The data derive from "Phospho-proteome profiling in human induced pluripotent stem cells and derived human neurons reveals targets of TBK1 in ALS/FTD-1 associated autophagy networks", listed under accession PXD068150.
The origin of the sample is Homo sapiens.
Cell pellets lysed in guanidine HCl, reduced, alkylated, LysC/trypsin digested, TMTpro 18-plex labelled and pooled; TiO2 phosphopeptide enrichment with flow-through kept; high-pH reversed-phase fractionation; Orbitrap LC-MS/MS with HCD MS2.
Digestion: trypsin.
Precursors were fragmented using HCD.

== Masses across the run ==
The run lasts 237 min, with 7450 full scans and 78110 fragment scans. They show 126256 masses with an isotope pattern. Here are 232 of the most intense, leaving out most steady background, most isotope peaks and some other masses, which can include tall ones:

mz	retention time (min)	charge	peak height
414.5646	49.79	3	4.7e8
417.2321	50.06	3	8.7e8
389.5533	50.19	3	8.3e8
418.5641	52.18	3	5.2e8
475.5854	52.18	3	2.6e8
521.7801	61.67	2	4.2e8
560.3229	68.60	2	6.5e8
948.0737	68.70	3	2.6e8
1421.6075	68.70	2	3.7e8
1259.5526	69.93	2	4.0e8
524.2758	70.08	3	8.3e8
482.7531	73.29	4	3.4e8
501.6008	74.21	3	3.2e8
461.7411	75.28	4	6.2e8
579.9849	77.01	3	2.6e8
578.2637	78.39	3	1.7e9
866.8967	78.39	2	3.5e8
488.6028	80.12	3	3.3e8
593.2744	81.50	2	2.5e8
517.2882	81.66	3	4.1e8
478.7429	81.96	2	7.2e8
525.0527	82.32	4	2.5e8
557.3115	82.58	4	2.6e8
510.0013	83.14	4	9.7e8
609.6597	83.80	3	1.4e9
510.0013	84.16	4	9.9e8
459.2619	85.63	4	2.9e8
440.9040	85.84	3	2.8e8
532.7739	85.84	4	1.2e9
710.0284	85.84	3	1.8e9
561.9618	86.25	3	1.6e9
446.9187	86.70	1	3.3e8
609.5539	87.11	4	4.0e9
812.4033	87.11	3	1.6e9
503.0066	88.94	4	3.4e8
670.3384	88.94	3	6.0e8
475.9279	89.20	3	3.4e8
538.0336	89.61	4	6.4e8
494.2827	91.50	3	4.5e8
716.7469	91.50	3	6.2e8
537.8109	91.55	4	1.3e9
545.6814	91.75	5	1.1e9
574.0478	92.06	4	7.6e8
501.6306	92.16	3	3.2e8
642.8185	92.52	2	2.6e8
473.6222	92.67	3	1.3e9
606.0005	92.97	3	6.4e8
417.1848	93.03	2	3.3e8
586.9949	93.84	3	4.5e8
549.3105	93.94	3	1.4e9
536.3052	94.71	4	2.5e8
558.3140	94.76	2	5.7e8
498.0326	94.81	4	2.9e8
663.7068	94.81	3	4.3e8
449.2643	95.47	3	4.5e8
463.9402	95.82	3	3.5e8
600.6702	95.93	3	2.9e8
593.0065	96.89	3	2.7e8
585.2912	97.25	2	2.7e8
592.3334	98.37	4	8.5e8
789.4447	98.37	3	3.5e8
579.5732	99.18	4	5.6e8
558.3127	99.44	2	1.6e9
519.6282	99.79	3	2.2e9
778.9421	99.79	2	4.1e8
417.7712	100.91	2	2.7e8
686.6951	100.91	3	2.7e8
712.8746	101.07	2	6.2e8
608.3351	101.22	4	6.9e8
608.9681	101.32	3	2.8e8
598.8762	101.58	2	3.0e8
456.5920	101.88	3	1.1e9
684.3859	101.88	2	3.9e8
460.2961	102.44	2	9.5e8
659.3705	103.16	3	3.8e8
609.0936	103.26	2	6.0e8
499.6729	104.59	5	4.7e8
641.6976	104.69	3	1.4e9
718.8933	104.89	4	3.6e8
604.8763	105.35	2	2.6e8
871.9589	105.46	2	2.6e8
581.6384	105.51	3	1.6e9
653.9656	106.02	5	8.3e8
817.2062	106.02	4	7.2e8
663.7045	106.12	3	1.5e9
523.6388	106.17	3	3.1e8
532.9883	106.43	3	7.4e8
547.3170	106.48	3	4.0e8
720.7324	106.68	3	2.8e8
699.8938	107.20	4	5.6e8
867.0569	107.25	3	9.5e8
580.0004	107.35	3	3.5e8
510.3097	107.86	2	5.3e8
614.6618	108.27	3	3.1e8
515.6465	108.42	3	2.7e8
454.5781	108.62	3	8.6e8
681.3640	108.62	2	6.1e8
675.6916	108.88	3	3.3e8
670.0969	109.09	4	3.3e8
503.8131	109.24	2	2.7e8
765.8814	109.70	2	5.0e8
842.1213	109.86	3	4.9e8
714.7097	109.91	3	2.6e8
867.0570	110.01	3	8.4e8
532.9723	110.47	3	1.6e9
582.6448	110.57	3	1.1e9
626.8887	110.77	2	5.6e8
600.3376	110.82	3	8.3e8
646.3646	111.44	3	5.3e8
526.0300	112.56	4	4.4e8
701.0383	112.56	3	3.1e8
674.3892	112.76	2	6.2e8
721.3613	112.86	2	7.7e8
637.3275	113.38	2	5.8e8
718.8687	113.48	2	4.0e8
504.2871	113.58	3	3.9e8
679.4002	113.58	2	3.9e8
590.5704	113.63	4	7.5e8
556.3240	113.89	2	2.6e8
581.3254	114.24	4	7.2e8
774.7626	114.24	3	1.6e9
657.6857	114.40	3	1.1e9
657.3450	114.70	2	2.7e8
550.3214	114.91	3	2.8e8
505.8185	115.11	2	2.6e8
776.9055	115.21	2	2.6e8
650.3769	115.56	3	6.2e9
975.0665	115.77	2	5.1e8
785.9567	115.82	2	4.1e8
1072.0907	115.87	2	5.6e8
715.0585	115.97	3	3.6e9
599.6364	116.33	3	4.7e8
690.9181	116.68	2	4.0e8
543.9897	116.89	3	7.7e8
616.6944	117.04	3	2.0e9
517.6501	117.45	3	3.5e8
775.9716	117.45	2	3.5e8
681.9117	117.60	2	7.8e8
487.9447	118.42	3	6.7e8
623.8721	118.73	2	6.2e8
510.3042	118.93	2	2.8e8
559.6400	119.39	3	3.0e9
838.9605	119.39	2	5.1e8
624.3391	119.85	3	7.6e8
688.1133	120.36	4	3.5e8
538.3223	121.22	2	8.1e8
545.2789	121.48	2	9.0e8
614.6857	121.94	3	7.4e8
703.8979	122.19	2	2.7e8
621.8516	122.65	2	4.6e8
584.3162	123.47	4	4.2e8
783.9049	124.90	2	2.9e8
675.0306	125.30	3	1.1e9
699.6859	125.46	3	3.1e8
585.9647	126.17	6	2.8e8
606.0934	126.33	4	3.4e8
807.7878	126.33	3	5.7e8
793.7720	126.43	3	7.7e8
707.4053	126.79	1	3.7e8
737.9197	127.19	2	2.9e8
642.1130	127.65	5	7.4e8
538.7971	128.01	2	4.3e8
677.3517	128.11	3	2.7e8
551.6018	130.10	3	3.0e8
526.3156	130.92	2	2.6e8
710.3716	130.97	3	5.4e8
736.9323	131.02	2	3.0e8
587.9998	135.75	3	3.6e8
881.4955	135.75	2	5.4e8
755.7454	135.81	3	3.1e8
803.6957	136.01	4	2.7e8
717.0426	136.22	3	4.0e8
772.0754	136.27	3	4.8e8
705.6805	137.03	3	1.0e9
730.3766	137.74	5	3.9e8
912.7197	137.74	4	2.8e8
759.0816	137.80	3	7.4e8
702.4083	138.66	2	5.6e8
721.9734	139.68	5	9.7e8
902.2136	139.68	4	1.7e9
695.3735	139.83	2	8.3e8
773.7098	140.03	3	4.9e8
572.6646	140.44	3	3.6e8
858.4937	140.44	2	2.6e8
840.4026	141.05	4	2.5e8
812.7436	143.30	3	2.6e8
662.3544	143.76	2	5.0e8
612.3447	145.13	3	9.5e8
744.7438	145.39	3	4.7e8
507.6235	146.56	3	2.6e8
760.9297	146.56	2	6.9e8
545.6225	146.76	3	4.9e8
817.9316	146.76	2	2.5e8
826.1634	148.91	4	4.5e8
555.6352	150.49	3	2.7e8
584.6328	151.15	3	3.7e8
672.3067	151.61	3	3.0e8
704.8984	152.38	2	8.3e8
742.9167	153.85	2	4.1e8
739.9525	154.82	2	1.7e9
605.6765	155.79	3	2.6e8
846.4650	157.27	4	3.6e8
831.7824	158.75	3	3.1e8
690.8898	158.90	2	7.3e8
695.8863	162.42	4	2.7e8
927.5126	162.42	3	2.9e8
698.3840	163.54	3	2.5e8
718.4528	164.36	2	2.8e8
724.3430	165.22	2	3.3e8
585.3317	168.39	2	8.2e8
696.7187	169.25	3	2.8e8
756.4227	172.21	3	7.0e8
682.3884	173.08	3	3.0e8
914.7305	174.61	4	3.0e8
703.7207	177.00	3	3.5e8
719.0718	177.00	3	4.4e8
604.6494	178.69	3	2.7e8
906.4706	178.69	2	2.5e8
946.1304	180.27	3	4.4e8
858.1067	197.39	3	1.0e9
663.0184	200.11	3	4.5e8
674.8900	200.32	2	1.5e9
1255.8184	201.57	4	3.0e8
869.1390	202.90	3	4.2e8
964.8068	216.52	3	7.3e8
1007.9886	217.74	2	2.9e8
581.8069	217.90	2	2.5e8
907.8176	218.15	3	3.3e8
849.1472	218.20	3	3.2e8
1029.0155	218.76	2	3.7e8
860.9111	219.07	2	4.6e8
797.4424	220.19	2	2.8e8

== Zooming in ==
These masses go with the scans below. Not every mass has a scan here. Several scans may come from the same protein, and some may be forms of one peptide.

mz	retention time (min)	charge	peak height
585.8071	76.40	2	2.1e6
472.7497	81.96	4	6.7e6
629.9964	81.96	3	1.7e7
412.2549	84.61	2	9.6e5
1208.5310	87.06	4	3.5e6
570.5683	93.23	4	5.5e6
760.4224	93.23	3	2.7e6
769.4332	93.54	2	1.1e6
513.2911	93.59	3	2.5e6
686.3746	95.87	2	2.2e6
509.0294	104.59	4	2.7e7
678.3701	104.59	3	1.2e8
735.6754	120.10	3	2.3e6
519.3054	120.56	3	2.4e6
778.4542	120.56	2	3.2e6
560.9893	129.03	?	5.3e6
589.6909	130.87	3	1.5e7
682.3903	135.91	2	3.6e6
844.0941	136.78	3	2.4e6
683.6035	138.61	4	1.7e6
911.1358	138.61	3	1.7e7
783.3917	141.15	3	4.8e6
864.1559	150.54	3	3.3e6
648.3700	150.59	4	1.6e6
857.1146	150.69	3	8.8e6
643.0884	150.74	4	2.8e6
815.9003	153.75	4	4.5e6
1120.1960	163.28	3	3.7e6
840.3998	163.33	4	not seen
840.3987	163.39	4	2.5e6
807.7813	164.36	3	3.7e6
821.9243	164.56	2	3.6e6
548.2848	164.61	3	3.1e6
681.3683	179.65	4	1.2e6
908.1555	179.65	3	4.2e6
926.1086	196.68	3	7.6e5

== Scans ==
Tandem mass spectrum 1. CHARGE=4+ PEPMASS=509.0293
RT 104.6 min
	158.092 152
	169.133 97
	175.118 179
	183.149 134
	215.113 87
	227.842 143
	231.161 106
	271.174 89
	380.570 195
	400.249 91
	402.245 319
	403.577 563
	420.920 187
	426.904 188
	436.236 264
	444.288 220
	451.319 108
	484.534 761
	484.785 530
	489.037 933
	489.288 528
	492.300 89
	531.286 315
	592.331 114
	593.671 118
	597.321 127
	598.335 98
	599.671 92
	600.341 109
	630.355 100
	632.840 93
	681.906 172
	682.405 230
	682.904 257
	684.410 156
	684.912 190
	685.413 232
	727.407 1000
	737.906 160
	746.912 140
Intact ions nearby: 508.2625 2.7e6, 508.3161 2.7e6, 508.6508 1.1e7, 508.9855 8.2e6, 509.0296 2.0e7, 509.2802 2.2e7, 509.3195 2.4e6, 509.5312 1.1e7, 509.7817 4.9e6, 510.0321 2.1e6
Annotated peaks: 175.12 (y1 +R); 402.25 (y4 +GLG); 531.29 (y5 +E); 630.36 (y6 +V); 727.41 (y7 +P); 231.16 (b1(2+) +(tmtpro)-R); 492.30 (b7(2+)); 380.57 (b8(3+) +R); 436.24 (b9(3+) +S(ph)); 158.09 (y1-NH3); 215.11 (y2-NH3); 597.32 (y12-H3PO4(2+)); 632.84 (y13-H3PO4(2+)); 737.91 (y15-H3PO4(2+)); 271.17 (b2-NH3(2+)); 484.53 (precursor-H3PO4(4+)); 484.79 (precursor-H3PO4(4+) iso1)
Proposed sequence: (tmtpro)-RPLAPSGRS(ph)PVEGLGR (95%)

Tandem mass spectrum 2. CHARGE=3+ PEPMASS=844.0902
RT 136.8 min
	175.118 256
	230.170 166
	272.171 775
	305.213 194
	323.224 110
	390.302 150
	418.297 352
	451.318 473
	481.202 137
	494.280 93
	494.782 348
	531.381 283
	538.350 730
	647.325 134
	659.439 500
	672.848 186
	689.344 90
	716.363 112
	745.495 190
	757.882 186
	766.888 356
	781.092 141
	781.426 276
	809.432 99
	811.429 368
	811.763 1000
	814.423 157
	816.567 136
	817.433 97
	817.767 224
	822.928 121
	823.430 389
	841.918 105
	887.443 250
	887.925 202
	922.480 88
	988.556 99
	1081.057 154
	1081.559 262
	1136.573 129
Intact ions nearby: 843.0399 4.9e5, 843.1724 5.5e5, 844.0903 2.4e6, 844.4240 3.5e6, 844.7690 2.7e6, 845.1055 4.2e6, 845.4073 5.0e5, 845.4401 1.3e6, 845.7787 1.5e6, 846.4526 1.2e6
Annotated peaks: 175.12 (y1 +R); 272.17 (y2 +P); 418.30 (b1 +(tmtpro)-L); 531.38 (b2 +L); 659.44 (b3 +Q); 647.33 (y13-H3PO4(2+)); 1081.06 (b20-H3PO4(2+)); 390.30 (a1); 811.43 (precursor-H3PO4(3+)); 481.20 (internal-PGGGPD); 305.21 (cleaved tag); 811.76 (precursor-H3PO4(3+) iso1); 1081.56 (b20-H3PO4(2+) iso1)
Proposed sequence: (tmtpro)-LLQPGGGPDVGTGAPRPGC(cam)S(ph)PR (90%)

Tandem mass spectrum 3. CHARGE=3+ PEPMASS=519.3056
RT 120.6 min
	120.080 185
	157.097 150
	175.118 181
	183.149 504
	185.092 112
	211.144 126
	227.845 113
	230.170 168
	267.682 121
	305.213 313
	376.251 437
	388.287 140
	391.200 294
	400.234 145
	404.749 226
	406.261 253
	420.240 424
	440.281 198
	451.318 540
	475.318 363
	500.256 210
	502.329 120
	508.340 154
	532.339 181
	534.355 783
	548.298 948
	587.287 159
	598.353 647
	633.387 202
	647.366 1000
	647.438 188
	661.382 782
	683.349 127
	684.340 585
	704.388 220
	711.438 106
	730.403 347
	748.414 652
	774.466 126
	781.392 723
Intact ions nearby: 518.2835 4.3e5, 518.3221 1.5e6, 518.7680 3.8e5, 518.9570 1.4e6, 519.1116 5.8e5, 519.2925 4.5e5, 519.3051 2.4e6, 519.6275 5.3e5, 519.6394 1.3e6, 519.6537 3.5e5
Annotated peaks: 451.32 (y1 +K(tmtpro)); 598.35 (y2 +M(ox)); 711.44 (y3 +I); 404.75 (y4(2+) +P); 376.25 (b1 +(tmtpro)-A); 475.32 (b2 +V); 532.34 (b3 +G); 647.37 (b4 +D); 748.41 (b5 +T); 534.36 (y2-CH4SO); 647.44 (y3-CH4SO); 730.40 (b5-H2O); 305.21 (cleaved tag)
Proposed sequence: (tmtpro)-AVGDTPIM(ox)K(tmtpro) (99%)
Probable co-eluting peptide: (tmtpro)-DQLLPPSPNNR [z=3] - 175.12 (y1); 500.26 (y4); 548.30 (b2); 587.29 (y5); 661.38 (b3); 684.34 (y6); 774.47 (b4); 781.39 (y7)

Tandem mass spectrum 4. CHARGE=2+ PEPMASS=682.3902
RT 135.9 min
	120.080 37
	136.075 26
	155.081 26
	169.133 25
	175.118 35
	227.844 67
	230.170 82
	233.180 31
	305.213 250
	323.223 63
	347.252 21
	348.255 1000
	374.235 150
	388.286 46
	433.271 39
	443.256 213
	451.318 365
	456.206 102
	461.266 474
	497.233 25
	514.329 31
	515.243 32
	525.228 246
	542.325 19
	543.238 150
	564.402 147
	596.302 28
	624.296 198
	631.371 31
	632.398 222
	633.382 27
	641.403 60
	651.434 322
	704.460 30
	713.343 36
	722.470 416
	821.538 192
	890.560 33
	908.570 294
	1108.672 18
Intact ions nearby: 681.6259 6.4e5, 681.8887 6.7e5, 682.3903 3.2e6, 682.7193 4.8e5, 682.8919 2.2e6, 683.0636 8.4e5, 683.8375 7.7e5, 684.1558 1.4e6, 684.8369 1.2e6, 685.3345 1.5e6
Annotated peaks: 451.32 (y1 +K(tmtpro)); 564.40 (y2 +I); 651.43 (y3 +S); 722.47 (y4 +A); 821.54 (y5 +V); 908.57 (y6 +S); 456.21 (b1 +(tmtpro)-C(triox)); 543.24 (b2 +S); 713.34 (b4 +VA); 704.46 (y4-H2O); 890.56 (y6-H2O); 525.23 (b2-H2O); 624.30 (b3-H2O); 515.24 (a2); 305.21 (cleaved tag)
Proposed sequence: (tmtpro)-C(triox)SVASIK(tmtpro) (90%)

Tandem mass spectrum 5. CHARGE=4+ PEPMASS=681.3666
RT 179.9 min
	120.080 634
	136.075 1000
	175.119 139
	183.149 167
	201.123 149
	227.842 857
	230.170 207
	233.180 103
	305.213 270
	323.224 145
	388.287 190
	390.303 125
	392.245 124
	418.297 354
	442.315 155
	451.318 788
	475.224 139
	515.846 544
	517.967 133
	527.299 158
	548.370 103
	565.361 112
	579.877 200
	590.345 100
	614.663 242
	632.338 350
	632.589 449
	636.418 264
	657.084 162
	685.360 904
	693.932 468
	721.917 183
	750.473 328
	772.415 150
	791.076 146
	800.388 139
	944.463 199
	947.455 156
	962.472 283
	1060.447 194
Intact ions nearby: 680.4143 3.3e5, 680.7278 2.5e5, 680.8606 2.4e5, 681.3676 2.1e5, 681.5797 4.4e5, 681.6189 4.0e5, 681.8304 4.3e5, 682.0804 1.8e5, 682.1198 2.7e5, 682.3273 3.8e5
Annotated peaks: 451.32 (y1 +K(tmtpro)); 442.32 (y2(2+) +K(tmtpro)); 515.85 (y3(2+) +F); 579.88 (y4(2+) +Q); 636.42 (y5(2+) +L); 693.93 (y6(2+) +D); 750.47 (y7(2+) +I); 418.30 (b1 +(tmtpro)-L); 1060.45 (b7); 962.47 (b7-H3PO4); 390.30 (a1); 120.08 (immonium F); 136.08 (immonium Y); 305.21 (cleaved tag)
Proposed sequence: (tmtpro)-LSS(ph)TDDGYIDLQFK(tmtpro)K(tmtpro) (45%); alternatively (tmtpro)-LS(ph)STDDGYIDLQFK(tmtpro)K(tmtpro) (30%); alternatively (tmtpro)-LSST(ph)DDGYIDLQFK(tmtpro)K(tmtpro) (20%)

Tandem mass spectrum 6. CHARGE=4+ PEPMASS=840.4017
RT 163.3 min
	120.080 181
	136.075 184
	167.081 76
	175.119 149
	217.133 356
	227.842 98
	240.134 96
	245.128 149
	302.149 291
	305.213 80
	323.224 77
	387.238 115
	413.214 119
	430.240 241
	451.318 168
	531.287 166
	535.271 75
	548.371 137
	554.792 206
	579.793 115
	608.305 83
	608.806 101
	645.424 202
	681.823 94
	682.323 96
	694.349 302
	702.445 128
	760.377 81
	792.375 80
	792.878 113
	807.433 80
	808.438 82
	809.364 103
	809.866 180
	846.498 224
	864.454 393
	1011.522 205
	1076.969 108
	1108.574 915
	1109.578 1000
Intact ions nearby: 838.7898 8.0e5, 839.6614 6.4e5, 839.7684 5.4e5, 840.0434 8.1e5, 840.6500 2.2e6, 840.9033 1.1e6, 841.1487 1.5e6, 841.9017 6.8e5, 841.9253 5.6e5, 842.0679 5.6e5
Annotated peaks: 175.12 (y1 +R); 430.24 (y4 +PAS); 531.29 (y5 +T); 694.35 (y6 +Y); 807.43 (y7 +L); 864.45 (y8 +G); 1011.52 (y9 +F); 1108.57 (y10 +P); 554.79 (y10(2+)); 579.79 (b8(2+)); 608.31 (b9(2+) +G); 681.82 (b10(2+) +M(ox)); 413.21 (y4-NH3); 535.27 (b7-H2O(2+)); 792.38 (b13-H3PO4(2+)); 217.13 (internal-PF-CO); 245.13 (internal-PF); 302.15 (internal-PFG); 120.08 (immonium F); 136.08 (immonium Y); 305.21 (cleaved tag); 608.81 (b9(2+) iso1); 682.32 (b10(2+) iso1); 792.88 (b13-H3PO4(2+) iso1); 808.44 (y7 iso1); 1109.58 (y10 iso1)
Proposed sequence: (tmtpro)-SRSVSS(ph)VAGM(ox)GM(ox)DPSTAGGVPFGLYTPASR (35%); alternatively (tmtpro)-SRSVS(ph)SVAGM(ox)GM(ox)DPSTAGGVPFGLYTPASR (30%); alternatively (tmtpro)-SRS(ph)VSSVAGM(ox)GM(ox)DPSTAGGVPFGLYTPASR (15%); alternatively (tmtpro)-S(ph)RSVSSVAGM(ox)GM(ox)DPSTAGGVPFGLYTPASR (10%)

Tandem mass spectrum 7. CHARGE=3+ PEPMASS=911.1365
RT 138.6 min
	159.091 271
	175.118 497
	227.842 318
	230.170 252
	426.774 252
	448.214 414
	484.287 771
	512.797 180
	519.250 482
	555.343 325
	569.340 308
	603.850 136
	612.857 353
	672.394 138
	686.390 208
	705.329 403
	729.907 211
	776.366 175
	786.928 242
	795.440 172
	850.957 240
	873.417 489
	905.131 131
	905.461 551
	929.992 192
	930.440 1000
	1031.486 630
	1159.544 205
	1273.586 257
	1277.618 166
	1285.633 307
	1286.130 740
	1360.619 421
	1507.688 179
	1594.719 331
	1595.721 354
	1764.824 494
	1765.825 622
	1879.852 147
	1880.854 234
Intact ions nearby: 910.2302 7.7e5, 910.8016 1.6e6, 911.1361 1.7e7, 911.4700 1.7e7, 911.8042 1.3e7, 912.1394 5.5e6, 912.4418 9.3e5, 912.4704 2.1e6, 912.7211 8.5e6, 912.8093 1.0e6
Annotated peaks: 175.12 (y1 +R); 448.21 (y4 +GSE); 519.25 (y5 +A); 705.33 (y6 +W); 776.37 (y7 +A); 873.42 (y8 +P); 930.44 (y9 +G); 1031.49 (y10 +T); 1159.54 (y11 +Q); 1273.59 (y12 +N); 1360.62 (y13 +S); 1507.69 (y14 +F); 1594.72 (y15 +S); 1764.82 (y17 +GI); 1879.85 (y18 +D); 426.77 (b2(2+) +(tmtpro)-K(tmtpro)D); 484.29 (b3(2+) +D); 512.80 (b4(2+) +G); 569.34 (b5(2+) +I); 612.86 (b6(2+) +S); 686.39 (b7(2+) +F); 729.91 (b8(2+) +S); 786.93 (b9(2+) +N); 850.96 (b10(2+) +Q); 929.99 (b12(2+) +TG); 603.85 (b6-H2O(2+)); 905.13 (precursor-H2O(3+)); 905.46 (precursor-NH3(3+)); 159.09 (immonium W); 1595.72 (y15 iso1); 1765.83 (y17 iso1); 1880.85 (y18 iso1)
Proposed sequence: (tmtpro)-K(tmtpro)DDGISFSNQTGPAWAGSER (99%)

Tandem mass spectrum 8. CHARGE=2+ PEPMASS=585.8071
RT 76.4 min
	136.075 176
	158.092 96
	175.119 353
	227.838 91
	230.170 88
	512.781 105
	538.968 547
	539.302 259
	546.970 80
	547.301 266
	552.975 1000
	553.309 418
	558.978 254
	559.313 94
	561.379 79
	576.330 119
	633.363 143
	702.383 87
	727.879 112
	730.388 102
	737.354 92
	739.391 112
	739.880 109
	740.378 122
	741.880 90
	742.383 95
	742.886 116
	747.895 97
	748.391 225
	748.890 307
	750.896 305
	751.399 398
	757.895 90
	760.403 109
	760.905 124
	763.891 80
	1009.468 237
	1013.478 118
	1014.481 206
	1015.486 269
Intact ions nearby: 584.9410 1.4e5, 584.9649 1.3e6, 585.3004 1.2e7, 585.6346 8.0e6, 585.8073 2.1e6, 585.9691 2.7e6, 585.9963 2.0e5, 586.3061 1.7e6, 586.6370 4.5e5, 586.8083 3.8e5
Annotated peaks: 175.12 (y1 +R); 737.35 (y6); 576.33 (b3 +(tmtpro)-EAA); 739.39 (b4 +Y); 158.09 (y1-NH3); 136.08 (immonium Y)
Proposed sequence: (tmtpro)-EAAYQER (90%)

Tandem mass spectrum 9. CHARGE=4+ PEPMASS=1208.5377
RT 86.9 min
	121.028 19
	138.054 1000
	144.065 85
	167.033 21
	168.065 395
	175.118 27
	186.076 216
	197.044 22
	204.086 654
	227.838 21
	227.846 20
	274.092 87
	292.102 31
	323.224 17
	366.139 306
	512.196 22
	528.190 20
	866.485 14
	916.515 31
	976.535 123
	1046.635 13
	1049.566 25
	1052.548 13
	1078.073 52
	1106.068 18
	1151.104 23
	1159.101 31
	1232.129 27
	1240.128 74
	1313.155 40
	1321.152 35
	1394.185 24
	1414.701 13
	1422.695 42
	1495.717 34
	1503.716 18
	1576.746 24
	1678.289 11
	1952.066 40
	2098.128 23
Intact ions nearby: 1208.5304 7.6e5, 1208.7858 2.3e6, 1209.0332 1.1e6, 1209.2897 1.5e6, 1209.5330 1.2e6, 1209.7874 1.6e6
Annotated peaks: no assignments
Proposed sequence: no reliable match

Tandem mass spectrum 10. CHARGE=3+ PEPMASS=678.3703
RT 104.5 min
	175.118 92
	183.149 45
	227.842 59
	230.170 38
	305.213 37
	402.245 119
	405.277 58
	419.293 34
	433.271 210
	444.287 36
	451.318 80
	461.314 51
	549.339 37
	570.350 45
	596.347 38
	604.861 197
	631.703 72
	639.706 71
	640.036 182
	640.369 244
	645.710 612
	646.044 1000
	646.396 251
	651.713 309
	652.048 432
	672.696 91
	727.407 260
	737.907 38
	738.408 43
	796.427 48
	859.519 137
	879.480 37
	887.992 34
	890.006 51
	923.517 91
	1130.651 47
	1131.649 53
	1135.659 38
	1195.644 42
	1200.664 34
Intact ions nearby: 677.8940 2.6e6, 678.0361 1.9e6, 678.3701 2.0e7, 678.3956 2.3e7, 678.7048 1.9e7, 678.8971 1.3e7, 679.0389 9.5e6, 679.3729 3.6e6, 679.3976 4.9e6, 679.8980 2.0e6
The same neutral mass as scan 1, in a different charge state and at about the same time. The peaks in common include that scan's y1, y4 and y7.
Annotated peaks: 175.12 (y1 +R); 402.25 (y4 +GLG); 727.41 (y7 +PVE); 461.31 (b1 +(tmtpro)-R); 570.35 (b8(2+)); 796.43 (y8-H3PO4); 737.91 (y15-H3PO4(2+)); 604.86 (b9-H3PO4(2+)); 645.71 (precursor-H3PO4(3+)); 672.70 (precursor-NH3(3+)); 305.21 (cleaved tag); 646.04 (precursor-H3PO4(3+) iso1); 738.41 (y15-H3PO4(2+) iso1)
Proposed sequence: (tmtpro)-RPLAPSGRS(ph)PVEGLGR (90%)

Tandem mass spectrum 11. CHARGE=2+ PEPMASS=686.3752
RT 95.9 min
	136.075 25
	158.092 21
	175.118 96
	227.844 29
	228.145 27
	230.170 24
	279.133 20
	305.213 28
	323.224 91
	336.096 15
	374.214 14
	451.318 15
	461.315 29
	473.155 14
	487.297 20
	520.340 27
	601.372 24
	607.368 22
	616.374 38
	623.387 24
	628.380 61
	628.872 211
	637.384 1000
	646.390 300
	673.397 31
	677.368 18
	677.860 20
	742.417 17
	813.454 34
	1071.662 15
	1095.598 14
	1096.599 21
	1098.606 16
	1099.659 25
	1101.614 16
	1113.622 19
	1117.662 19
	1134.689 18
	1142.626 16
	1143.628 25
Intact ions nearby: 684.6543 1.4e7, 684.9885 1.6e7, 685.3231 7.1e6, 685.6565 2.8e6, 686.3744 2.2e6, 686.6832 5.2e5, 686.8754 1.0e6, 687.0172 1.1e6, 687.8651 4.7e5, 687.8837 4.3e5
Annotated peaks: 175.12 (y1 +R); 374.21 (y3 +AQ); 487.30 (y4 +L); 673.40 (y6 +SV); 461.32 (b1 +(tmtpro)-R); 158.09 (y1-NH3); 742.42 (y7-H3PO4); 813.45 (y8-H3PO4); 601.37 (b3-H3PO4); 1099.66 (b8-H3PO4); 637.38 (precursor-H3PO4(2+)); 677.37 (precursor-H2O(2+)); 677.86 (precursor-NH3(2+)); 305.21 (cleaved tag)
Proposed sequence: (tmtpro)-RAS(ph)SVLAQR (98%)

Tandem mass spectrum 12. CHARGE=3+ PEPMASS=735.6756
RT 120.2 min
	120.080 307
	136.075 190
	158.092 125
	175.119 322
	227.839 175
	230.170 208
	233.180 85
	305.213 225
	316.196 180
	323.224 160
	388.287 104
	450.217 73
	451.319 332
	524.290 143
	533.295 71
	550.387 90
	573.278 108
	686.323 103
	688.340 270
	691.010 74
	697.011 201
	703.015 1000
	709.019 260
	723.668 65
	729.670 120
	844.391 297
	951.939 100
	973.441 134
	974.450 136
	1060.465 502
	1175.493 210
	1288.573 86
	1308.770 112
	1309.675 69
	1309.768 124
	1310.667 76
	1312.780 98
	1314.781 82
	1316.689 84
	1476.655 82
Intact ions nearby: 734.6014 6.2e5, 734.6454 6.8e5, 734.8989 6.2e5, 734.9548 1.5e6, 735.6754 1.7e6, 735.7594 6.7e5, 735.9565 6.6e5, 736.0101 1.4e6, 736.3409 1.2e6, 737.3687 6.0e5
Annotated peaks: 175.12 (y1 +R); 686.32 (y5); 844.39 (y7 +GT); 973.44 (y8 +E); 1060.47 (y9 +S); 1175.49 (y10 +D); 1288.57 (y11 +L); 1476.66 (y13 +ST); 573.28 (b7(2+)); 158.09 (y1-NH3); 316.20 (b3-H3PO4(2+)); 450.22 (b5-H2O(2+)); 524.29 (b7-H3PO4(2+)); 703.02 (precursor-H3PO4(3+)); 729.67 (precursor-H2O(3+)); 120.08 (immonium F); 136.08 (immonium Y); 305.21 (cleaved tag); 974.45 (y8 iso1)
Proposed sequence: (tmtpro)-RTS(ph)STLDSEGTFNSYR (80%); alternatively (tmtpro)-RT(ph)SSTLDSEGTFNSYR (15%)

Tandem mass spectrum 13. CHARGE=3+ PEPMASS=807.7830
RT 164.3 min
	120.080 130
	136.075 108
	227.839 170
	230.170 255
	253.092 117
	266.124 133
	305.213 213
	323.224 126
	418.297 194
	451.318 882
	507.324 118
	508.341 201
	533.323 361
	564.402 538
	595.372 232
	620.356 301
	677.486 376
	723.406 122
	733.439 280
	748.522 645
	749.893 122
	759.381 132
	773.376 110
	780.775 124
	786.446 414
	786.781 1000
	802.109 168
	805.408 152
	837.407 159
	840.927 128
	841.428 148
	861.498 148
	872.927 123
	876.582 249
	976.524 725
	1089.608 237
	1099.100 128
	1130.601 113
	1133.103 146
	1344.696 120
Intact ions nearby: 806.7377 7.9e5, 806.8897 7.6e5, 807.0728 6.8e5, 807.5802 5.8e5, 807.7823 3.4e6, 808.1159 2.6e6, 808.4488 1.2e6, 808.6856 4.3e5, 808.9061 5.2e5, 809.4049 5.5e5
Annotated peaks: 451.32 (y1 +K(tmtpro)); 564.40 (y2 +L); 677.49 (y3 +L); 748.52 (y4 +A); 876.58 (y5 +Q); 507.32 (y6(2+) +H); 723.41 (y10(2+)); 418.30 (b1 +(tmtpro)-L); 533.32 (b2 +D); 620.36 (b3 +S); 733.44 (b4 +L); 861.50 (b5 +Q); 976.52 (b6 +D); 1089.61 (b7 +I); 773.38 (b11(2+)); 837.41 (b12(2+) +Q); 872.93 (b13(2+) +A); 1344.70 (b10-CH4SO); 786.45 (precursor-CH4SO(3+)); 802.11 (precursor-NH3(3+)); 253.09 (internal-DH); 266.12 (internal-HQ); 305.21 (cleaved tag); 786.78 (precursor-CH4SO(3+) iso1)
Proposed sequence: (tmtpro)-LDSLQDIGM(ox)DHQALLK(tmtpro) (99%)

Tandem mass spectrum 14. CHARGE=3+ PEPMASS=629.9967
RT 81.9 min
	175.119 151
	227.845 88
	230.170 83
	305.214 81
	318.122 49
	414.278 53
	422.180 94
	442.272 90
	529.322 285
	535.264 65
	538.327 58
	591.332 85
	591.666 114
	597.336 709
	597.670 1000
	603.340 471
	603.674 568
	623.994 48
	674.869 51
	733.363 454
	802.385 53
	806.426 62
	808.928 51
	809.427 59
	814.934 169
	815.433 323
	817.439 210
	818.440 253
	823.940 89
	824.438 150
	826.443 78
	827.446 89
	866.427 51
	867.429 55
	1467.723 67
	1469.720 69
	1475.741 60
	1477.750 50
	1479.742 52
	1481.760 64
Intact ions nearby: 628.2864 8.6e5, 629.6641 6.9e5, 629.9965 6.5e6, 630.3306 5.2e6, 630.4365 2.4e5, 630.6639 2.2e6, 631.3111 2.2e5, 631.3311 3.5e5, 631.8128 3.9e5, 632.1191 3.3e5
Annotated peaks: 175.12 (y1 +R); 422.18 (y3 +SC(cam)); 535.26 (y4 +L); 733.36 (y6 +PT); 442.27 (b1 +(tmtpro)-H); 318.12 (y2-NH3); 802.39 (y7-H3PO4); 674.87 (y9-H3PO4(2+)); 529.32 (b4-H3PO4(2+)); 414.28 (a1); 597.34 (precursor-H3PO4(3+)); 623.99 (precursor-H2O(3+)); 305.21 (cleaved tag); 597.67 (precursor-H3PO4(3+) iso1)
Proposed sequence: (tmtpro)-HNK(tmtpro)S(ph)PTLSC(cam)R (99%)

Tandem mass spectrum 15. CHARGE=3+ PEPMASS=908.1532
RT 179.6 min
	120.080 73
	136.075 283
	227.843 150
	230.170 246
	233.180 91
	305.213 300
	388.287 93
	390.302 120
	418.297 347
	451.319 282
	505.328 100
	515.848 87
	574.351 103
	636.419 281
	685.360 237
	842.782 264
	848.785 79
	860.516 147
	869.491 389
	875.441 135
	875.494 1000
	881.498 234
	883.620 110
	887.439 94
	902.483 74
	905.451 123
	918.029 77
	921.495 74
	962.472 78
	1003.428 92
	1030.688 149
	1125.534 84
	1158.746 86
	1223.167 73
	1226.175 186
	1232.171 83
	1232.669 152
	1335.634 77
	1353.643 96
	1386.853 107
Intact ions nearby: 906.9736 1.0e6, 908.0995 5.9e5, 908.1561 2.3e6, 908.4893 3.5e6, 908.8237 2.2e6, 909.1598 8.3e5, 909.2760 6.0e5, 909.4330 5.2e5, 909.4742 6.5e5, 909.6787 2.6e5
Annotated peaks: 451.32 (y1 +K(tmtpro)); 883.62 (y2 +K(tmtpro)); 1030.69 (y3 +F); 515.85 (y3(2+)); 1158.75 (y4 +Q); 636.42 (y5(2+) +L); 1386.85 (y6 +D); 860.52 (y9(2+) +GYI); 918.03 (y10(2+) +D); 418.30 (b1 +(tmtpro)-L); 505.33 (b2 +S); 1003.43 (b6); 574.35 (b3-H3PO4); 905.45 (b6-H3PO4); 962.47 (b7-H3PO4); 1125.53 (b8-H3PO4); 1353.64 (b10-H3PO4); 390.30 (a1); 875.49 (precursor-H3PO4(3+)); 902.48 (precursor-NH3(3+)); 120.08 (immonium F); 136.08 (immonium Y); 305.21 (cleaved tag)
Proposed sequence: (tmtpro)-LSS(ph)TDDGYIDLQFK(tmtpro)K(tmtpro) (85%); alternatively (tmtpro)-LSST(ph)DDGYIDLQFK(tmtpro)K(tmtpro) (15%)

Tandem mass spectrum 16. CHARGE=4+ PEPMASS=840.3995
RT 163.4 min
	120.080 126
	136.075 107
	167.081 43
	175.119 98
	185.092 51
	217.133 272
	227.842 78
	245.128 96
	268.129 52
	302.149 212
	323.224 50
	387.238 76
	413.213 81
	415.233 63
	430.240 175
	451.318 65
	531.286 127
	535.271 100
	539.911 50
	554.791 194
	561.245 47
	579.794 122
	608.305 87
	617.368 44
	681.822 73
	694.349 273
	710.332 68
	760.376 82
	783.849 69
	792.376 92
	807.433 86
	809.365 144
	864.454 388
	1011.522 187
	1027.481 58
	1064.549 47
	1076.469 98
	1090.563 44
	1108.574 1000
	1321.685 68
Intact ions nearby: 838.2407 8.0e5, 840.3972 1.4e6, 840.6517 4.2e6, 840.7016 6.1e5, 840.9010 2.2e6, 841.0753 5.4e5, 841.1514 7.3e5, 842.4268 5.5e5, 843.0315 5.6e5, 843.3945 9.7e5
Annotated peaks: 175.12 (y1 +R); 430.24 (y4 +PAS); 531.29 (y5 +T); 694.35 (y6 +Y); 807.43 (y7 +L); 864.45 (y8 +G); 1011.52 (y9 +F); 1108.57 (y10 +P); 554.79 (y10(2+)); 1321.69 (y13 +GGV); 579.79 (b8(2+)); 608.31 (b9(2+) +G); 681.82 (b10(2+) +M(ox)); 710.33 (b11(2+) +G); 783.85 (b12(2+) +M(ox)); 1076.47 (b19(2+)); 413.21 (y4-NH3); 1090.56 (y10-H2O); 617.37 (b3-H3PO4); 535.27 (b7-H2O(2+)); 792.38 (b13-H3PO4(2+)); 1027.48 (b19-H3PO4(2+)); 167.08 (internal-PS-H2O); 185.09 (internal-PS); 217.13 (internal-PF-CO); 245.13 (internal-PF); 302.15 (internal-PFG); 415.23 (internal-PFGL); 120.08 (immonium F); 136.08 (immonium Y)
Proposed sequence: (tmtpro)-SRS(ph)VSSVAGM(ox)GM(ox)DPSTAGGVPFGLYTPASR (35%); alternatively (tmtpro)-SRSVSS(ph)VAGM(ox)GM(ox)DPSTAGGVPFGLYTPASR (25%); alternatively (tmtpro)-S(ph)RSVSSVAGM(ox)GM(ox)DPSTAGGVPFGLYTPASR (20%); alternatively (tmtpro)-SRSVS(ph)SVAGM(ox)GM(ox)DPSTAGGVPFGLYTPASR (20%)

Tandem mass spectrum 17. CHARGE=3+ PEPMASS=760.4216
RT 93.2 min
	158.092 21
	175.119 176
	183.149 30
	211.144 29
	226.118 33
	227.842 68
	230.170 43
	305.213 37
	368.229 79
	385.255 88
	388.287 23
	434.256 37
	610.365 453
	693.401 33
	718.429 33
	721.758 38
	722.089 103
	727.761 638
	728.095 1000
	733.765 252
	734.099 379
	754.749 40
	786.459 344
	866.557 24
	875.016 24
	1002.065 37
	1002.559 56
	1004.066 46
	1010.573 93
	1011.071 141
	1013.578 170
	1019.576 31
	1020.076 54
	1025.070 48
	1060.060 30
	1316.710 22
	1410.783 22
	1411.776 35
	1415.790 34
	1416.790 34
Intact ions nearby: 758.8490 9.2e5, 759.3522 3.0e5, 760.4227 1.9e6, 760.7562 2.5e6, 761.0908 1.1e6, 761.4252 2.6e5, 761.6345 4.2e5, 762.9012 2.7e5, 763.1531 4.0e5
Annotated peaks: 175.12 (y1 +R); 385.26 (y3 +PL); 610.37 (y5 +PQ); 434.26 (b1 +(tmtpro)-E); 866.56 (b2 +K(tmtpro)); 158.09 (y1-NH3); 368.23 (y3-NH3); 693.40 (y6-H3PO4); 786.46 (b9-H3PO4(2+)); 727.76 (precursor-H3PO4(3+)); 754.75 (precursor-NH3(3+)); 183.15 (internal-PL-CO); 211.14 (internal-PL); 226.12 (internal-PQ); 305.21 (cleaved tag); 728.10 (precursor-H3PO4(3+) iso1)
Proposed sequence: (tmtpro)-EK(tmtpro)PPSGRQT(ph)PQPLR (85%)

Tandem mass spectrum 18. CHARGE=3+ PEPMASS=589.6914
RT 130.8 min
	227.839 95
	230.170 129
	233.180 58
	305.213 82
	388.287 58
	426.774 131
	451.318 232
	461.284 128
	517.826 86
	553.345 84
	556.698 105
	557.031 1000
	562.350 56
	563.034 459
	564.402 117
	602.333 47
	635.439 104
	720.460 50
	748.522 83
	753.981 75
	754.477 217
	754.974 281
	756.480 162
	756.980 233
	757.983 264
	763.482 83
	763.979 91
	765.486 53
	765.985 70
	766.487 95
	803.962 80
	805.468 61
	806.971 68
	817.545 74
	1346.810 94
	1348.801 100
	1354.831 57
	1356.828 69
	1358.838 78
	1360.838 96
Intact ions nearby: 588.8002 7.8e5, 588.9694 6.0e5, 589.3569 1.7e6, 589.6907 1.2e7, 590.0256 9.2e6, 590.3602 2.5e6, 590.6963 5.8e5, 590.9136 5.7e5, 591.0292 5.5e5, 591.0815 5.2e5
Annotated peaks: 451.32 (y1 +K(tmtpro)); 564.40 (y2 +I); 635.44 (y3 +A); 748.52 (y4 +L); 426.77 (b2(2+) +(tmtpro)-K(tmtpro)D); 602.33 (b5(2+) +S(ph)LA); 817.55 (y5-H3PO4); 461.28 (b3-H3PO4(2+)); 517.83 (b4-H3PO4(2+)); 553.35 (b5-H3PO4(2+)); 557.03 (precursor-H3PO4(3+)); 305.21 (cleaved tag)
Proposed sequence: (tmtpro)-K(tmtpro)DS(ph)LAIK(tmtpro) (99%)

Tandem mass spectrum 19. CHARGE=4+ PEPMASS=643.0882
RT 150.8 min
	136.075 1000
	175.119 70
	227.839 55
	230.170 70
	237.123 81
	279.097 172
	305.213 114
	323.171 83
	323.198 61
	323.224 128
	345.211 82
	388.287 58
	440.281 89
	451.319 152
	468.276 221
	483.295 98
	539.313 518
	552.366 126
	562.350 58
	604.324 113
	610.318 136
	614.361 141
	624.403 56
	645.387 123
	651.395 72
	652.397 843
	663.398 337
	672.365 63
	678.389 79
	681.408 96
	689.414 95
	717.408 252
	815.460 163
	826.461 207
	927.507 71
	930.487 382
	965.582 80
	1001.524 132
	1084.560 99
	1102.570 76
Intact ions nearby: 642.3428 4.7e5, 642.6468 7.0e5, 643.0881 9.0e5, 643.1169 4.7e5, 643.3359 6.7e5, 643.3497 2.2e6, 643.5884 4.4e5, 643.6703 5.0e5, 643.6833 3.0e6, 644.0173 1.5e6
Annotated peaks: 175.12 (y1 +R); 965.58 (y6); 483.30 (y6(2+)); 614.36 (y8(2+) +YV); 678.39 (y9(2+) +Q); 604.32 (b3-H3PO4); 717.41 (b4-H3PO4); 136.08 (immonium Y); 305.21 (cleaved tag)
Proposed sequence: (tmtpro)-TES(ph)LPSSQQYVPFGGK(tmtpro)R (45%); alternatively (tmtpro)-T(ph)ESLPSSQQYVPFGGK(tmtpro)R (25%); alternatively (tmtpro)-TESLPS(ph)SQQYVPFGGK(tmtpro)R (10%); alternatively (tmtpro)-TESLPSS(ph)QQYVPFGGK(tmtpro)R (5%)

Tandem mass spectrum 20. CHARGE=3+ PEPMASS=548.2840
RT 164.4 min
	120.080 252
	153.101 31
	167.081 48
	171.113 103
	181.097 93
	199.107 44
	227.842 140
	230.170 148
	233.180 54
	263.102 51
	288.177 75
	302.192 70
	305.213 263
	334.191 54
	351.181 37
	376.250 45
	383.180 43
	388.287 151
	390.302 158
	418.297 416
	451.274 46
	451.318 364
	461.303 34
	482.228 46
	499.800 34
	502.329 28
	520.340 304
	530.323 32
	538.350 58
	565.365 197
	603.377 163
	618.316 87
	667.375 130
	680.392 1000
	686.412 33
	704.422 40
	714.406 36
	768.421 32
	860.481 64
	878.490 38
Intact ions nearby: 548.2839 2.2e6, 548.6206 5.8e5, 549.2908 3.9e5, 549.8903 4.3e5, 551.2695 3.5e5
Annotated peaks: 451.32 (y1 +K(tmtpro)); 618.32 (y2 +S(ph)); 383.18 (y3(2+) +M(ox)); 482.23 (y5(2+) +PT); 418.30 (b1 +(tmtpro)-I); 565.37 (b2 +F); 680.39 (b3 +D); 878.49 (b5 +PT); 520.34 (y2-H3PO4); 667.38 (y3-H3PO4); 334.19 (y3-H3PO4(2+)); 351.18 (y3-CH4SO(2+)); 768.42 (y4-H3PO4); 860.48 (b5-H2O); 390.30 (a1); 171.11 (internal-PT-CO); 181.10 (internal-PT-H2O); 199.11 (internal-PT); 263.10 (internal-FD); 120.08 (immonium F); 305.21 (cleaved tag)
Proposed sequence: (tmtpro)-IFDPTM(ox)S(ph)K(tmtpro) (99%)

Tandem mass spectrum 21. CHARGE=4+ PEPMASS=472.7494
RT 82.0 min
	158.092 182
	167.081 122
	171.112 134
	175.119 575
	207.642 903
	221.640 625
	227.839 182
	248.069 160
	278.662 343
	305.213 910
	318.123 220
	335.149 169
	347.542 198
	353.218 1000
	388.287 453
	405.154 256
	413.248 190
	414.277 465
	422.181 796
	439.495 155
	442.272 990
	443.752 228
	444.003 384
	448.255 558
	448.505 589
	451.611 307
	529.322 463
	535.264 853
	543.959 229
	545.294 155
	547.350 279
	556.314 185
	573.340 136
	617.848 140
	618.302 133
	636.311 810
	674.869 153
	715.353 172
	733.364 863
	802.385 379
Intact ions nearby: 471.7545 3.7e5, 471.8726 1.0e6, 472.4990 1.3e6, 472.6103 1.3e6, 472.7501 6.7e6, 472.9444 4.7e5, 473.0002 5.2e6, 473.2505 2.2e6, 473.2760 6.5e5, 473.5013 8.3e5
The same neutral mass as scan 14, at another charge and at about the same time. Recurring here: that scan's b1, y1, y3, y4 and y6.
Annotated peaks: 175.12 (y1 +R); 335.15 (y2 +C(cam)); 422.18 (y3 +S); 535.26 (y4 +L); 636.31 (y5 +T); 733.36 (y6 +P); 442.27 (b1 +(tmtpro)-H); 221.64 (b1(2+)); 556.31 (b2 +N); 278.66 (b2(2+)); 158.09 (y1-NH3); 318.12 (y2-NH3); 405.15 (y3-NH3); 618.30 (y5-H2O); 715.35 (y6-H2O); 802.39 (y7-H3PO4); 617.85 (y8-H3PO4(2+)); 674.87 (y9-H3PO4(2+)); 529.32 (b4-H3PO4(2+)); 414.28 (a1); 448.26 (precursor-H3PO4(4+)); 248.07 (internal-SC(cam)); 547.35 (internal-NK(tmtpro)); 305.21 (cleaved tag); 448.51 (precursor-H3PO4(4+) iso1)
Proposed sequence: (tmtpro)-HNK(tmtpro)S(ph)PTLSC(cam)R (99%)

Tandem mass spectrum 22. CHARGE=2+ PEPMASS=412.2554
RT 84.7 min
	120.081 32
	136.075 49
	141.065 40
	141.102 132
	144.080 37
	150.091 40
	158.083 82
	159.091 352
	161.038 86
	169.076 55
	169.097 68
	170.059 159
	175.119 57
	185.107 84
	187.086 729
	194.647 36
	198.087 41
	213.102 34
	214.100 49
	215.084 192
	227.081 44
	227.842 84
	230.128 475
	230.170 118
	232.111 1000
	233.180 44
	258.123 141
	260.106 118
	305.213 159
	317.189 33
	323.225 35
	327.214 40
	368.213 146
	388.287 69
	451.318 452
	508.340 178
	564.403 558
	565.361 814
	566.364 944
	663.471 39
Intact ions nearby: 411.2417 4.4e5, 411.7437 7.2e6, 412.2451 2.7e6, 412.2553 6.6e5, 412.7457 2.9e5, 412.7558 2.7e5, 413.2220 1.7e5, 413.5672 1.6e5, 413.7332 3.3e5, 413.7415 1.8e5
Annotated peaks: no assignments
Proposed sequence: unidentified

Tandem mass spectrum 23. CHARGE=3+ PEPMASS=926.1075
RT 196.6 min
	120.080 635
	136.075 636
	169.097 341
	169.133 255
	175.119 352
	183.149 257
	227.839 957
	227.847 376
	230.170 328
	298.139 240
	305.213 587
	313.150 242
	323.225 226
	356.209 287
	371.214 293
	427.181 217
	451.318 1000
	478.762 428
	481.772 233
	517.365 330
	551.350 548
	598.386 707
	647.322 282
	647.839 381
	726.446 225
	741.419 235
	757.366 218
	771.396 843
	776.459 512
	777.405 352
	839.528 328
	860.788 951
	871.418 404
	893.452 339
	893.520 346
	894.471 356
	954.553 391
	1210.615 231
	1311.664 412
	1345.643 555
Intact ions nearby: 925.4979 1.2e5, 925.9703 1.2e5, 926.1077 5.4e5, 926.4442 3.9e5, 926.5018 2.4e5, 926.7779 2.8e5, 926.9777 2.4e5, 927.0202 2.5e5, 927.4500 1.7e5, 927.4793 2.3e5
Annotated peaks: 451.32 (y1 +K(tmtpro)); 598.39 (y2 +F); 726.45 (y3 +Q); 839.53 (y4 +L); 954.55 (y5 +D); 356.21 (b3(2+) +(tmtpro)-YSR); 893.52 (b5-H3PO4); 893.45 (precursor-H3PO4(3+)); 120.08 (immonium F); 136.08 (immonium Y); 305.21 (cleaved tag)
Proposed sequence: (tmtpro)-YSRLS(ph)S(ph)TDDGYIDLQFK(tmtpro) (25%); alternatively (tmtpro)-YSRLS(ph)ST(ph)DDGYIDLQFK(tmtpro) (10%); alternatively (tmtpro)-YSRLSS(ph)T(ph)DDGYIDLQFK(tmtpro) (10%); alternatively (tmtpro)-YSRLSS(ph)TDDGY(ph)IDLQFK(tmtpro) (10%)

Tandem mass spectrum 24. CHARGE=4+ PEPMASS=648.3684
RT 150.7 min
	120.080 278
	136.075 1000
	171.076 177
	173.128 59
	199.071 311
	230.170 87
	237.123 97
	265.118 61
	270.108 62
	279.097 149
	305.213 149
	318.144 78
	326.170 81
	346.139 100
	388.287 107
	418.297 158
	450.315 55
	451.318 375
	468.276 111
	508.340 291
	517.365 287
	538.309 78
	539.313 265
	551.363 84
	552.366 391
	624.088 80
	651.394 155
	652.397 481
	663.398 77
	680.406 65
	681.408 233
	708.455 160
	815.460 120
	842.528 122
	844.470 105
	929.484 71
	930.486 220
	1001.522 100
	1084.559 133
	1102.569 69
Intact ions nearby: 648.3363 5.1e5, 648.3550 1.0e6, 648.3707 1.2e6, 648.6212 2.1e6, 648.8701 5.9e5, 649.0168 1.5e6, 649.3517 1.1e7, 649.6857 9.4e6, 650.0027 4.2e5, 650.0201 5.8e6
Annotated peaks: 451.32 (y1 +K(tmtpro)); 552.37 (y2 +T); 418.30 (b1 +(tmtpro)-L); 517.37 (b2 +V); 842.53 (b5 +PLD); 326.17 (internal-PLD); 136.08 (immonium Y); 305.21 (cleaved tag)
Proposed sequence: (tmtpro)-LVPLDYGEDDK(tmtpro)NATK(tmtpro) (90%)
Probable co-eluting peptide: (tmtpro)-YALYDATYETK(tmtpro) [z=3] - 539.31 (b2); 652.40 (b3); 681.41 (y3); 815.46 (b4); 844.47 (y4); 930.49 (b5); 1001.52 (b6); 1102.57 (b7)

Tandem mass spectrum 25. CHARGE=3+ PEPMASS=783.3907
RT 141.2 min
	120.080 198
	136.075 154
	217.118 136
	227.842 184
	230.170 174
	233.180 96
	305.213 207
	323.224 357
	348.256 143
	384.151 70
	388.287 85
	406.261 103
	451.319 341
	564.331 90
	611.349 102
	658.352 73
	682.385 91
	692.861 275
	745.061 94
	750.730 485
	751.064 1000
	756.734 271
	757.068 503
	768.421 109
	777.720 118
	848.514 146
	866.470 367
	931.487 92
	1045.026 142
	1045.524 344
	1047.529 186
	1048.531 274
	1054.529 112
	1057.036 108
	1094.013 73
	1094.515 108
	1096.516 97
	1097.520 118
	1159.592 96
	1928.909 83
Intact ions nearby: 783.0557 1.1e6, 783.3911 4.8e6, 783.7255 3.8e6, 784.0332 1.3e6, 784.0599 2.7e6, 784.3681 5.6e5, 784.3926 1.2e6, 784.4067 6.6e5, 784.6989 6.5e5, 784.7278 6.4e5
Annotated peaks: 451.32 (y1 +K(tmtpro)); 611.35 (y2 +C(cam)); 682.39 (y3 +A); 866.47 (y5 +PS); 406.26 (b1 +(tmtpro)-T); 564.33 (b3 +AS); 768.42 (b5 +FG); 931.49 (b6 +Y); 1159.59 (b8 +LD); 658.35 (b9(2+) +R); 692.86 (b10-H3PO4(2+)); 750.73 (precursor-H3PO4(3+)); 777.72 (precursor-NH3(3+)); 120.08 (immonium F); 136.08 (immonium Y); 305.21 (cleaved tag); 751.06 (precursor-H3PO4(3+) iso1)
Proposed sequence: (tmtpro)-TASFGYLDRS(ph)PSAC(cam)K(tmtpro) (99%)

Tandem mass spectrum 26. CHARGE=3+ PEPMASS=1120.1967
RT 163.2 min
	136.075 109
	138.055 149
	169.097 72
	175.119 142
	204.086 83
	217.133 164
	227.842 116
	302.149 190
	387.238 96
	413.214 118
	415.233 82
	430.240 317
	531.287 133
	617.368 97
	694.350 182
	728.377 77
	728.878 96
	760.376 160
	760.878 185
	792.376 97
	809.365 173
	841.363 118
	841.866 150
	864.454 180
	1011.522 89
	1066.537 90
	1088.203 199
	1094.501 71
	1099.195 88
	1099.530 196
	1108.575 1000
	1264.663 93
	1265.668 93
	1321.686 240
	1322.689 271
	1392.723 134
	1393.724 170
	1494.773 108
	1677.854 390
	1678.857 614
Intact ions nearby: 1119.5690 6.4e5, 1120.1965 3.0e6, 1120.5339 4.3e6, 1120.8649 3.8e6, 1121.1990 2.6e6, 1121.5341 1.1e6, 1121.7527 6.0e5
Annotated peaks: 175.12 (y1 +R); 430.24 (y4 +PAS); 531.29 (y5 +T); 694.35 (y6 +Y); 864.45 (y8 +GL); 1011.52 (y9 +F); 1108.58 (y10 +P); 1264.66 (y12 +GV); 1321.69 (y13 +G); 1392.72 (y14 +A); 1677.85 (y17 +PST); 841.36 (b13(2+)); 413.21 (y4-NH3); 617.37 (b3-H3PO4); 792.38 (b13-H3PO4(2+)); 169.10 (internal-PA); 302.15 (internal-PFG); 415.23 (internal-PFGL); 136.08 (immonium Y); 841.87 (b13(2+) iso1); 1265.67 (y12 iso1); 1322.69 (y13 iso1); 1393.72 (y14 iso1); 1678.86 (y17 iso1)
Proposed sequence: (tmtpro)-SRS(ph)VSSVAGM(ox)GM(ox)DPSTAGGVPFGLYTPASR (35%); alternatively (tmtpro)-S(ph)RSVSSVAGM(ox)GM(ox)DPSTAGGVPFGLYTPASR (20%); alternatively (tmtpro)-SRSVSS(ph)VAGM(ox)GM(ox)DPSTAGGVPFGLYTPASR (20%); alternatively (tmtpro)-SRSVS(ph)SVAGM(ox)GM(ox)DPSTAGGVPFGLYTPASR (15%)

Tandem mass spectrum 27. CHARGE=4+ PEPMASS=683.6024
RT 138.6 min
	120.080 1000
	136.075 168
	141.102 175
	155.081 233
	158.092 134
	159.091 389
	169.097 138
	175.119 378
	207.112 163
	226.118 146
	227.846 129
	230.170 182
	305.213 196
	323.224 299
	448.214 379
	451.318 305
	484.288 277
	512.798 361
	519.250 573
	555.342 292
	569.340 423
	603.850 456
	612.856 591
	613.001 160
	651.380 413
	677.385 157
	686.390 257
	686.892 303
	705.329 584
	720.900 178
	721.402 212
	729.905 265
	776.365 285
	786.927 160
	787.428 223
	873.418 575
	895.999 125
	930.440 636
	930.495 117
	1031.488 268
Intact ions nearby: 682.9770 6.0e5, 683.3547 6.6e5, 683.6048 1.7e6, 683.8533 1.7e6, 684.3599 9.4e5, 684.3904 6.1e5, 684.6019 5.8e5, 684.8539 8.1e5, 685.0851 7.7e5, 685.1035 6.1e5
The same neutral mass as scan 7, in a different charge state and at about the same time. Recurring here: scan 7's y1, y4, y5, y6, y7, y8, y9 and y10.
Annotated peaks: 175.12 (y1 +R); 448.21 (y4 +GSE); 519.25 (y5 +A); 705.33 (y6 +W); 776.37 (y7 +A); 873.42 (y8 +P); 930.44 (y9 +G); 1031.49 (y10 +T); 484.29 (b3(2+) +(tmtpro)-K(tmtpro)DD); 512.80 (b4(2+) +G); 569.34 (b5(2+) +I); 612.86 (b6(2+) +S); 686.39 (b7(2+) +F); 729.91 (b8(2+) +S); 786.93 (b9(2+) +N); 158.09 (y1-NH3); 603.85 (b6-H2O(2+)); 677.39 (b7-H2O(2+)); 720.90 (b8-H2O(2+)); 141.10 (internal-PA-CO); 155.08 (internal-GP); 169.10 (internal-PA); 226.12 (internal-GPA); 120.08 (immonium F); 159.09 (immonium W); 305.21 (cleaved tag); 686.89 (b7(2+) iso1); 721.40 (b8-H2O(2+) iso1); 787.43 (b9(2+) iso1)
Proposed sequence: (tmtpro)-K(tmtpro)DDGISFSNQTGPAWAGSER (99%)

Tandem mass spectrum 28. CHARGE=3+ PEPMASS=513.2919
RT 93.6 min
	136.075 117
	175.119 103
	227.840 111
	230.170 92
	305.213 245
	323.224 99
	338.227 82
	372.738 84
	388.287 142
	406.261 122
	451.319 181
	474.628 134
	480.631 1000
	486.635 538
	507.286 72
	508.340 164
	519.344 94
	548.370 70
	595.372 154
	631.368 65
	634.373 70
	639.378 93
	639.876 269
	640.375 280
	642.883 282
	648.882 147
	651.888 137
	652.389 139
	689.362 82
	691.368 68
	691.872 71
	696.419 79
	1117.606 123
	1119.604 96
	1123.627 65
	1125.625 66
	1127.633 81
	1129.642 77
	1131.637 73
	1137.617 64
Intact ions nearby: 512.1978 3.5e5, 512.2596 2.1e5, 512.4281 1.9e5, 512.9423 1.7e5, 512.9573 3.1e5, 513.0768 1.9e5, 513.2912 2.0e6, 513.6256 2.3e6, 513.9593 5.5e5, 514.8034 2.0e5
Annotated peaks: 451.32 (y1 +K(tmtpro)); 508.34 (y2 +G); 595.37 (y3 +S); 696.42 (y4 +T); 406.26 (b1 +(tmtpro)-T); 519.34 (b2 +L); 338.23 (b3(2+) +R); 372.74 (b4-H3PO4(2+)); 480.63 (precursor-H3PO4(3+)); 507.29 (precursor-H2O(3+)); 305.21 (cleaved tag)
Proposed sequence: (tmtpro)-TLRS(ph)TSGK(tmtpro) (98%)

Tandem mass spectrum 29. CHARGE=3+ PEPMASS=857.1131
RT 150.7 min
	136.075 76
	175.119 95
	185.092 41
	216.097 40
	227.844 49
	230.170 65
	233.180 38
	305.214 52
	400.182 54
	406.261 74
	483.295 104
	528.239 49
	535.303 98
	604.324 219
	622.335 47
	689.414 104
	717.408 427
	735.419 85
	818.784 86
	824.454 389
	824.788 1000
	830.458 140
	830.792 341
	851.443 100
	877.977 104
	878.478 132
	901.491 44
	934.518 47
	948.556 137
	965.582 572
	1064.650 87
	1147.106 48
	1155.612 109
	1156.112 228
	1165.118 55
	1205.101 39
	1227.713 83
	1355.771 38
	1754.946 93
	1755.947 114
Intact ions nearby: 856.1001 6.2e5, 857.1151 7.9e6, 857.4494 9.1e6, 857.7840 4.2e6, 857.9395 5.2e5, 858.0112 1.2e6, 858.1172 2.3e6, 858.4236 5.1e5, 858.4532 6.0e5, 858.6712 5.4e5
Annotated peaks: 175.12 (y1 +R); 965.58 (y6); 483.30 (y6(2+)); 1064.65 (y7 +V); 1227.71 (y8 +Y); 1355.77 (y9 +Q); 1754.95 (y13); 877.98 (y13(2+)); 934.52 (y14(2+) +L); 406.26 (b1 +(tmtpro)-T); 535.30 (b2 +E); 948.56 (y6-NH3); 604.32 (b3-H3PO4); 717.41 (b4-H3PO4); 901.49 (b6-H3PO4); 824.45 (precursor-H3PO4(3+)); 851.44 (precursor-NH3(3+)); 185.09 (internal-PS); 216.10 (internal-SQ); 400.18 (internal-PSSQ); 528.24 (internal-PSSQQ); 136.08 (immonium Y); 305.21 (cleaved tag); 824.79 (precursor-H3PO4(3+) iso1); 878.48 (y13(2+) iso1); 1755.95 (y13 iso1)
Proposed sequence: (tmtpro)-TES(ph)LPSSQQYVPFGGK(tmtpro)R (70%); alternatively (tmtpro)-TESLPS(ph)SQQYVPFGGK(tmtpro)R (20%); alternatively (tmtpro)-TESLPSS(ph)QQYVPFGGK(tmtpro)R (5%)

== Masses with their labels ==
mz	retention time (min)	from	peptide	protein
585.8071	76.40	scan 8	(tmtpro)-EAAYQER	RBM25
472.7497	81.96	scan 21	(tmtpro)-HNK(tmtpro)S(ph)PTLSC(cam)R	ARHGAP21
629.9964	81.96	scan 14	(tmtpro)-HNK(tmtpro)S(ph)PTLSC(cam)R	ARHGAP21
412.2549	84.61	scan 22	no label	-
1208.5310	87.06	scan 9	no label	-
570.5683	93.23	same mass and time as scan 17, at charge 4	(tmtpro)-EK(tmtpro)PPSGRQT(ph)PQPLR	ARHGAP21
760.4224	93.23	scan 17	(tmtpro)-EK(tmtpro)PPSGRQT(ph)PQPLR	ARHGAP21
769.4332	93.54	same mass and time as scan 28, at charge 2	(tmtpro)-TLRS(ph)TSGK(tmtpro)	TBC1D5
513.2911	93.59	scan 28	(tmtpro)-TLRS(ph)TSGK(tmtpro)	TBC1D5
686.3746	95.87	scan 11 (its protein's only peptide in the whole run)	(tmtpro)-RAS(ph)SVLAQR	EI24 (rests on one peptide)
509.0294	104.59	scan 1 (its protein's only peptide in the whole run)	(tmtpro)-RPLAPSGRS(ph)PVEGLGR	TSSC4 (rests on one peptide)
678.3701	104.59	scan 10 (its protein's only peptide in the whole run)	(tmtpro)-RPLAPSGRS(ph)PVEGLGR	TSSC4 (rests on one peptide)
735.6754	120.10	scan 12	(tmtpro)-RTS(ph)STLDSEGTFNSYR (site uncertain)	TBC1D5
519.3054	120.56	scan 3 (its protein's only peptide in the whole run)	(tmtpro)-AVGDTPIM(ox)K(tmtpro)	ATG12 (rests on one peptide)
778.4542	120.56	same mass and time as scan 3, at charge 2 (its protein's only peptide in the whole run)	(tmtpro)-AVGDTPIM(ox)K(tmtpro)	ATG12 (rests on one peptide)
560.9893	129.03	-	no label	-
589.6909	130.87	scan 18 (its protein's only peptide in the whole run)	(tmtpro)-K(tmtpro)DS(ph)LAIK(tmtpro)	PHACTR1 (rests on one peptide)
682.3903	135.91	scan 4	(tmtpro)-C(triox)SVASIK(tmtpro)	EIF2S2
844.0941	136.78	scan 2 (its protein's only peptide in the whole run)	(tmtpro)-LLQPGGGPDVGTGAPRPGC(cam)S(ph)PR	TOR4A (rests on one peptide)
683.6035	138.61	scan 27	(tmtpro)-K(tmtpro)DDGISFSNQTGPAWAGSER	EIF2S2
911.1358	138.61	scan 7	(tmtpro)-K(tmtpro)DDGISFSNQTGPAWAGSER	EIF2S2
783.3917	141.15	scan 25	(tmtpro)-TASFGYLDRS(ph)PSAC(cam)K(tmtpro)	DENND2B
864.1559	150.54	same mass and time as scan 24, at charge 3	(tmtpro)-LVPLDYGEDDK(tmtpro)NATK(tmtpro)	RBM25
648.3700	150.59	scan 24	(tmtpro)-LVPLDYGEDDK(tmtpro)NATK(tmtpro)	RBM25
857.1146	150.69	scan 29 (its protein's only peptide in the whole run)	(tmtpro)-TES(ph)LPSSQQYVPFGGK(tmtpro)R (site uncertain)	TIAM1 (rests on one peptide)
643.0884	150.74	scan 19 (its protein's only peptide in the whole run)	(tmtpro)-TES(ph)LPSSQQYVPFGGK(tmtpro)R (site uncertain)	TIAM1 (rests on one peptide)
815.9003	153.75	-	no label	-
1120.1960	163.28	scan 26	(tmtpro)-SRS(ph)VSSVAGM(ox)GM(ox)DPSTAGGVPFGLYTPASR (site uncertain)	ZNRF1
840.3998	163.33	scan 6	(tmtpro)-SRSVSS(ph)VAGM(ox)GM(ox)DPSTAGGVPFGLYTPASR (site uncertain)	ZNRF1
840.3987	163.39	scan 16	(tmtpro)-SRS(ph)VSSVAGM(ox)GM(ox)DPSTAGGVPFGLYTPASR (site uncertain)	ZNRF1
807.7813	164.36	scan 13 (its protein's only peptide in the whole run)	(tmtpro)-LDSLQDIGM(ox)DHQALLK(tmtpro)	NUCB2 (rests on one peptide)
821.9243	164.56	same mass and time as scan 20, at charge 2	(tmtpro)-IFDPTM(ox)S(ph)K(tmtpro)	EIF2S2
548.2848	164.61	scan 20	(tmtpro)-IFDPTM(ox)S(ph)K(tmtpro)	EIF2S2
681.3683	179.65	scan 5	(tmtpro)-LSS(ph)TDDGYIDLQFK(tmtpro)K(tmtpro) (site uncertain)	TMEM230
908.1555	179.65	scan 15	(tmtpro)-LSS(ph)TDDGYIDLQFK(tmtpro)K(tmtpro) (site uncertain)	TMEM230
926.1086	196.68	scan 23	(tmtpro)-YSRLS(ph)S(ph)TDDGYIDLQFK(tmtpro) (only a guess)	TMEM230, if the peptide is right

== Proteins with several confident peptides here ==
- Scans 4, 7, 20 and 27: 3 peptides of Eukaryotic translation initiation factor 2 subunit 2 (EIF2S2, P20042). These scans cover residues 7-14, 153-172 and 309-315 of its 333 residues.
- Scans 8 and 24: 2 peptides of RNA-binding protein 25 (RBM25, P49756). These scans cover residues 454-460 and 712-726 of its 843 residues.
- Scans 12 and 28: 2 peptides of TBC1 domain family member 5 (TBC1D5, Q92609). These scans cover residues 41-56 and 740-747 of its 795 residues.
- Scans 14, 17 and 21: 2 peptides of Rho GTPase-activating protein 21 (ARHGAP21, Q5T5U3). These scans cover residues 739-752 and 1511-1520 of its 1958 residues.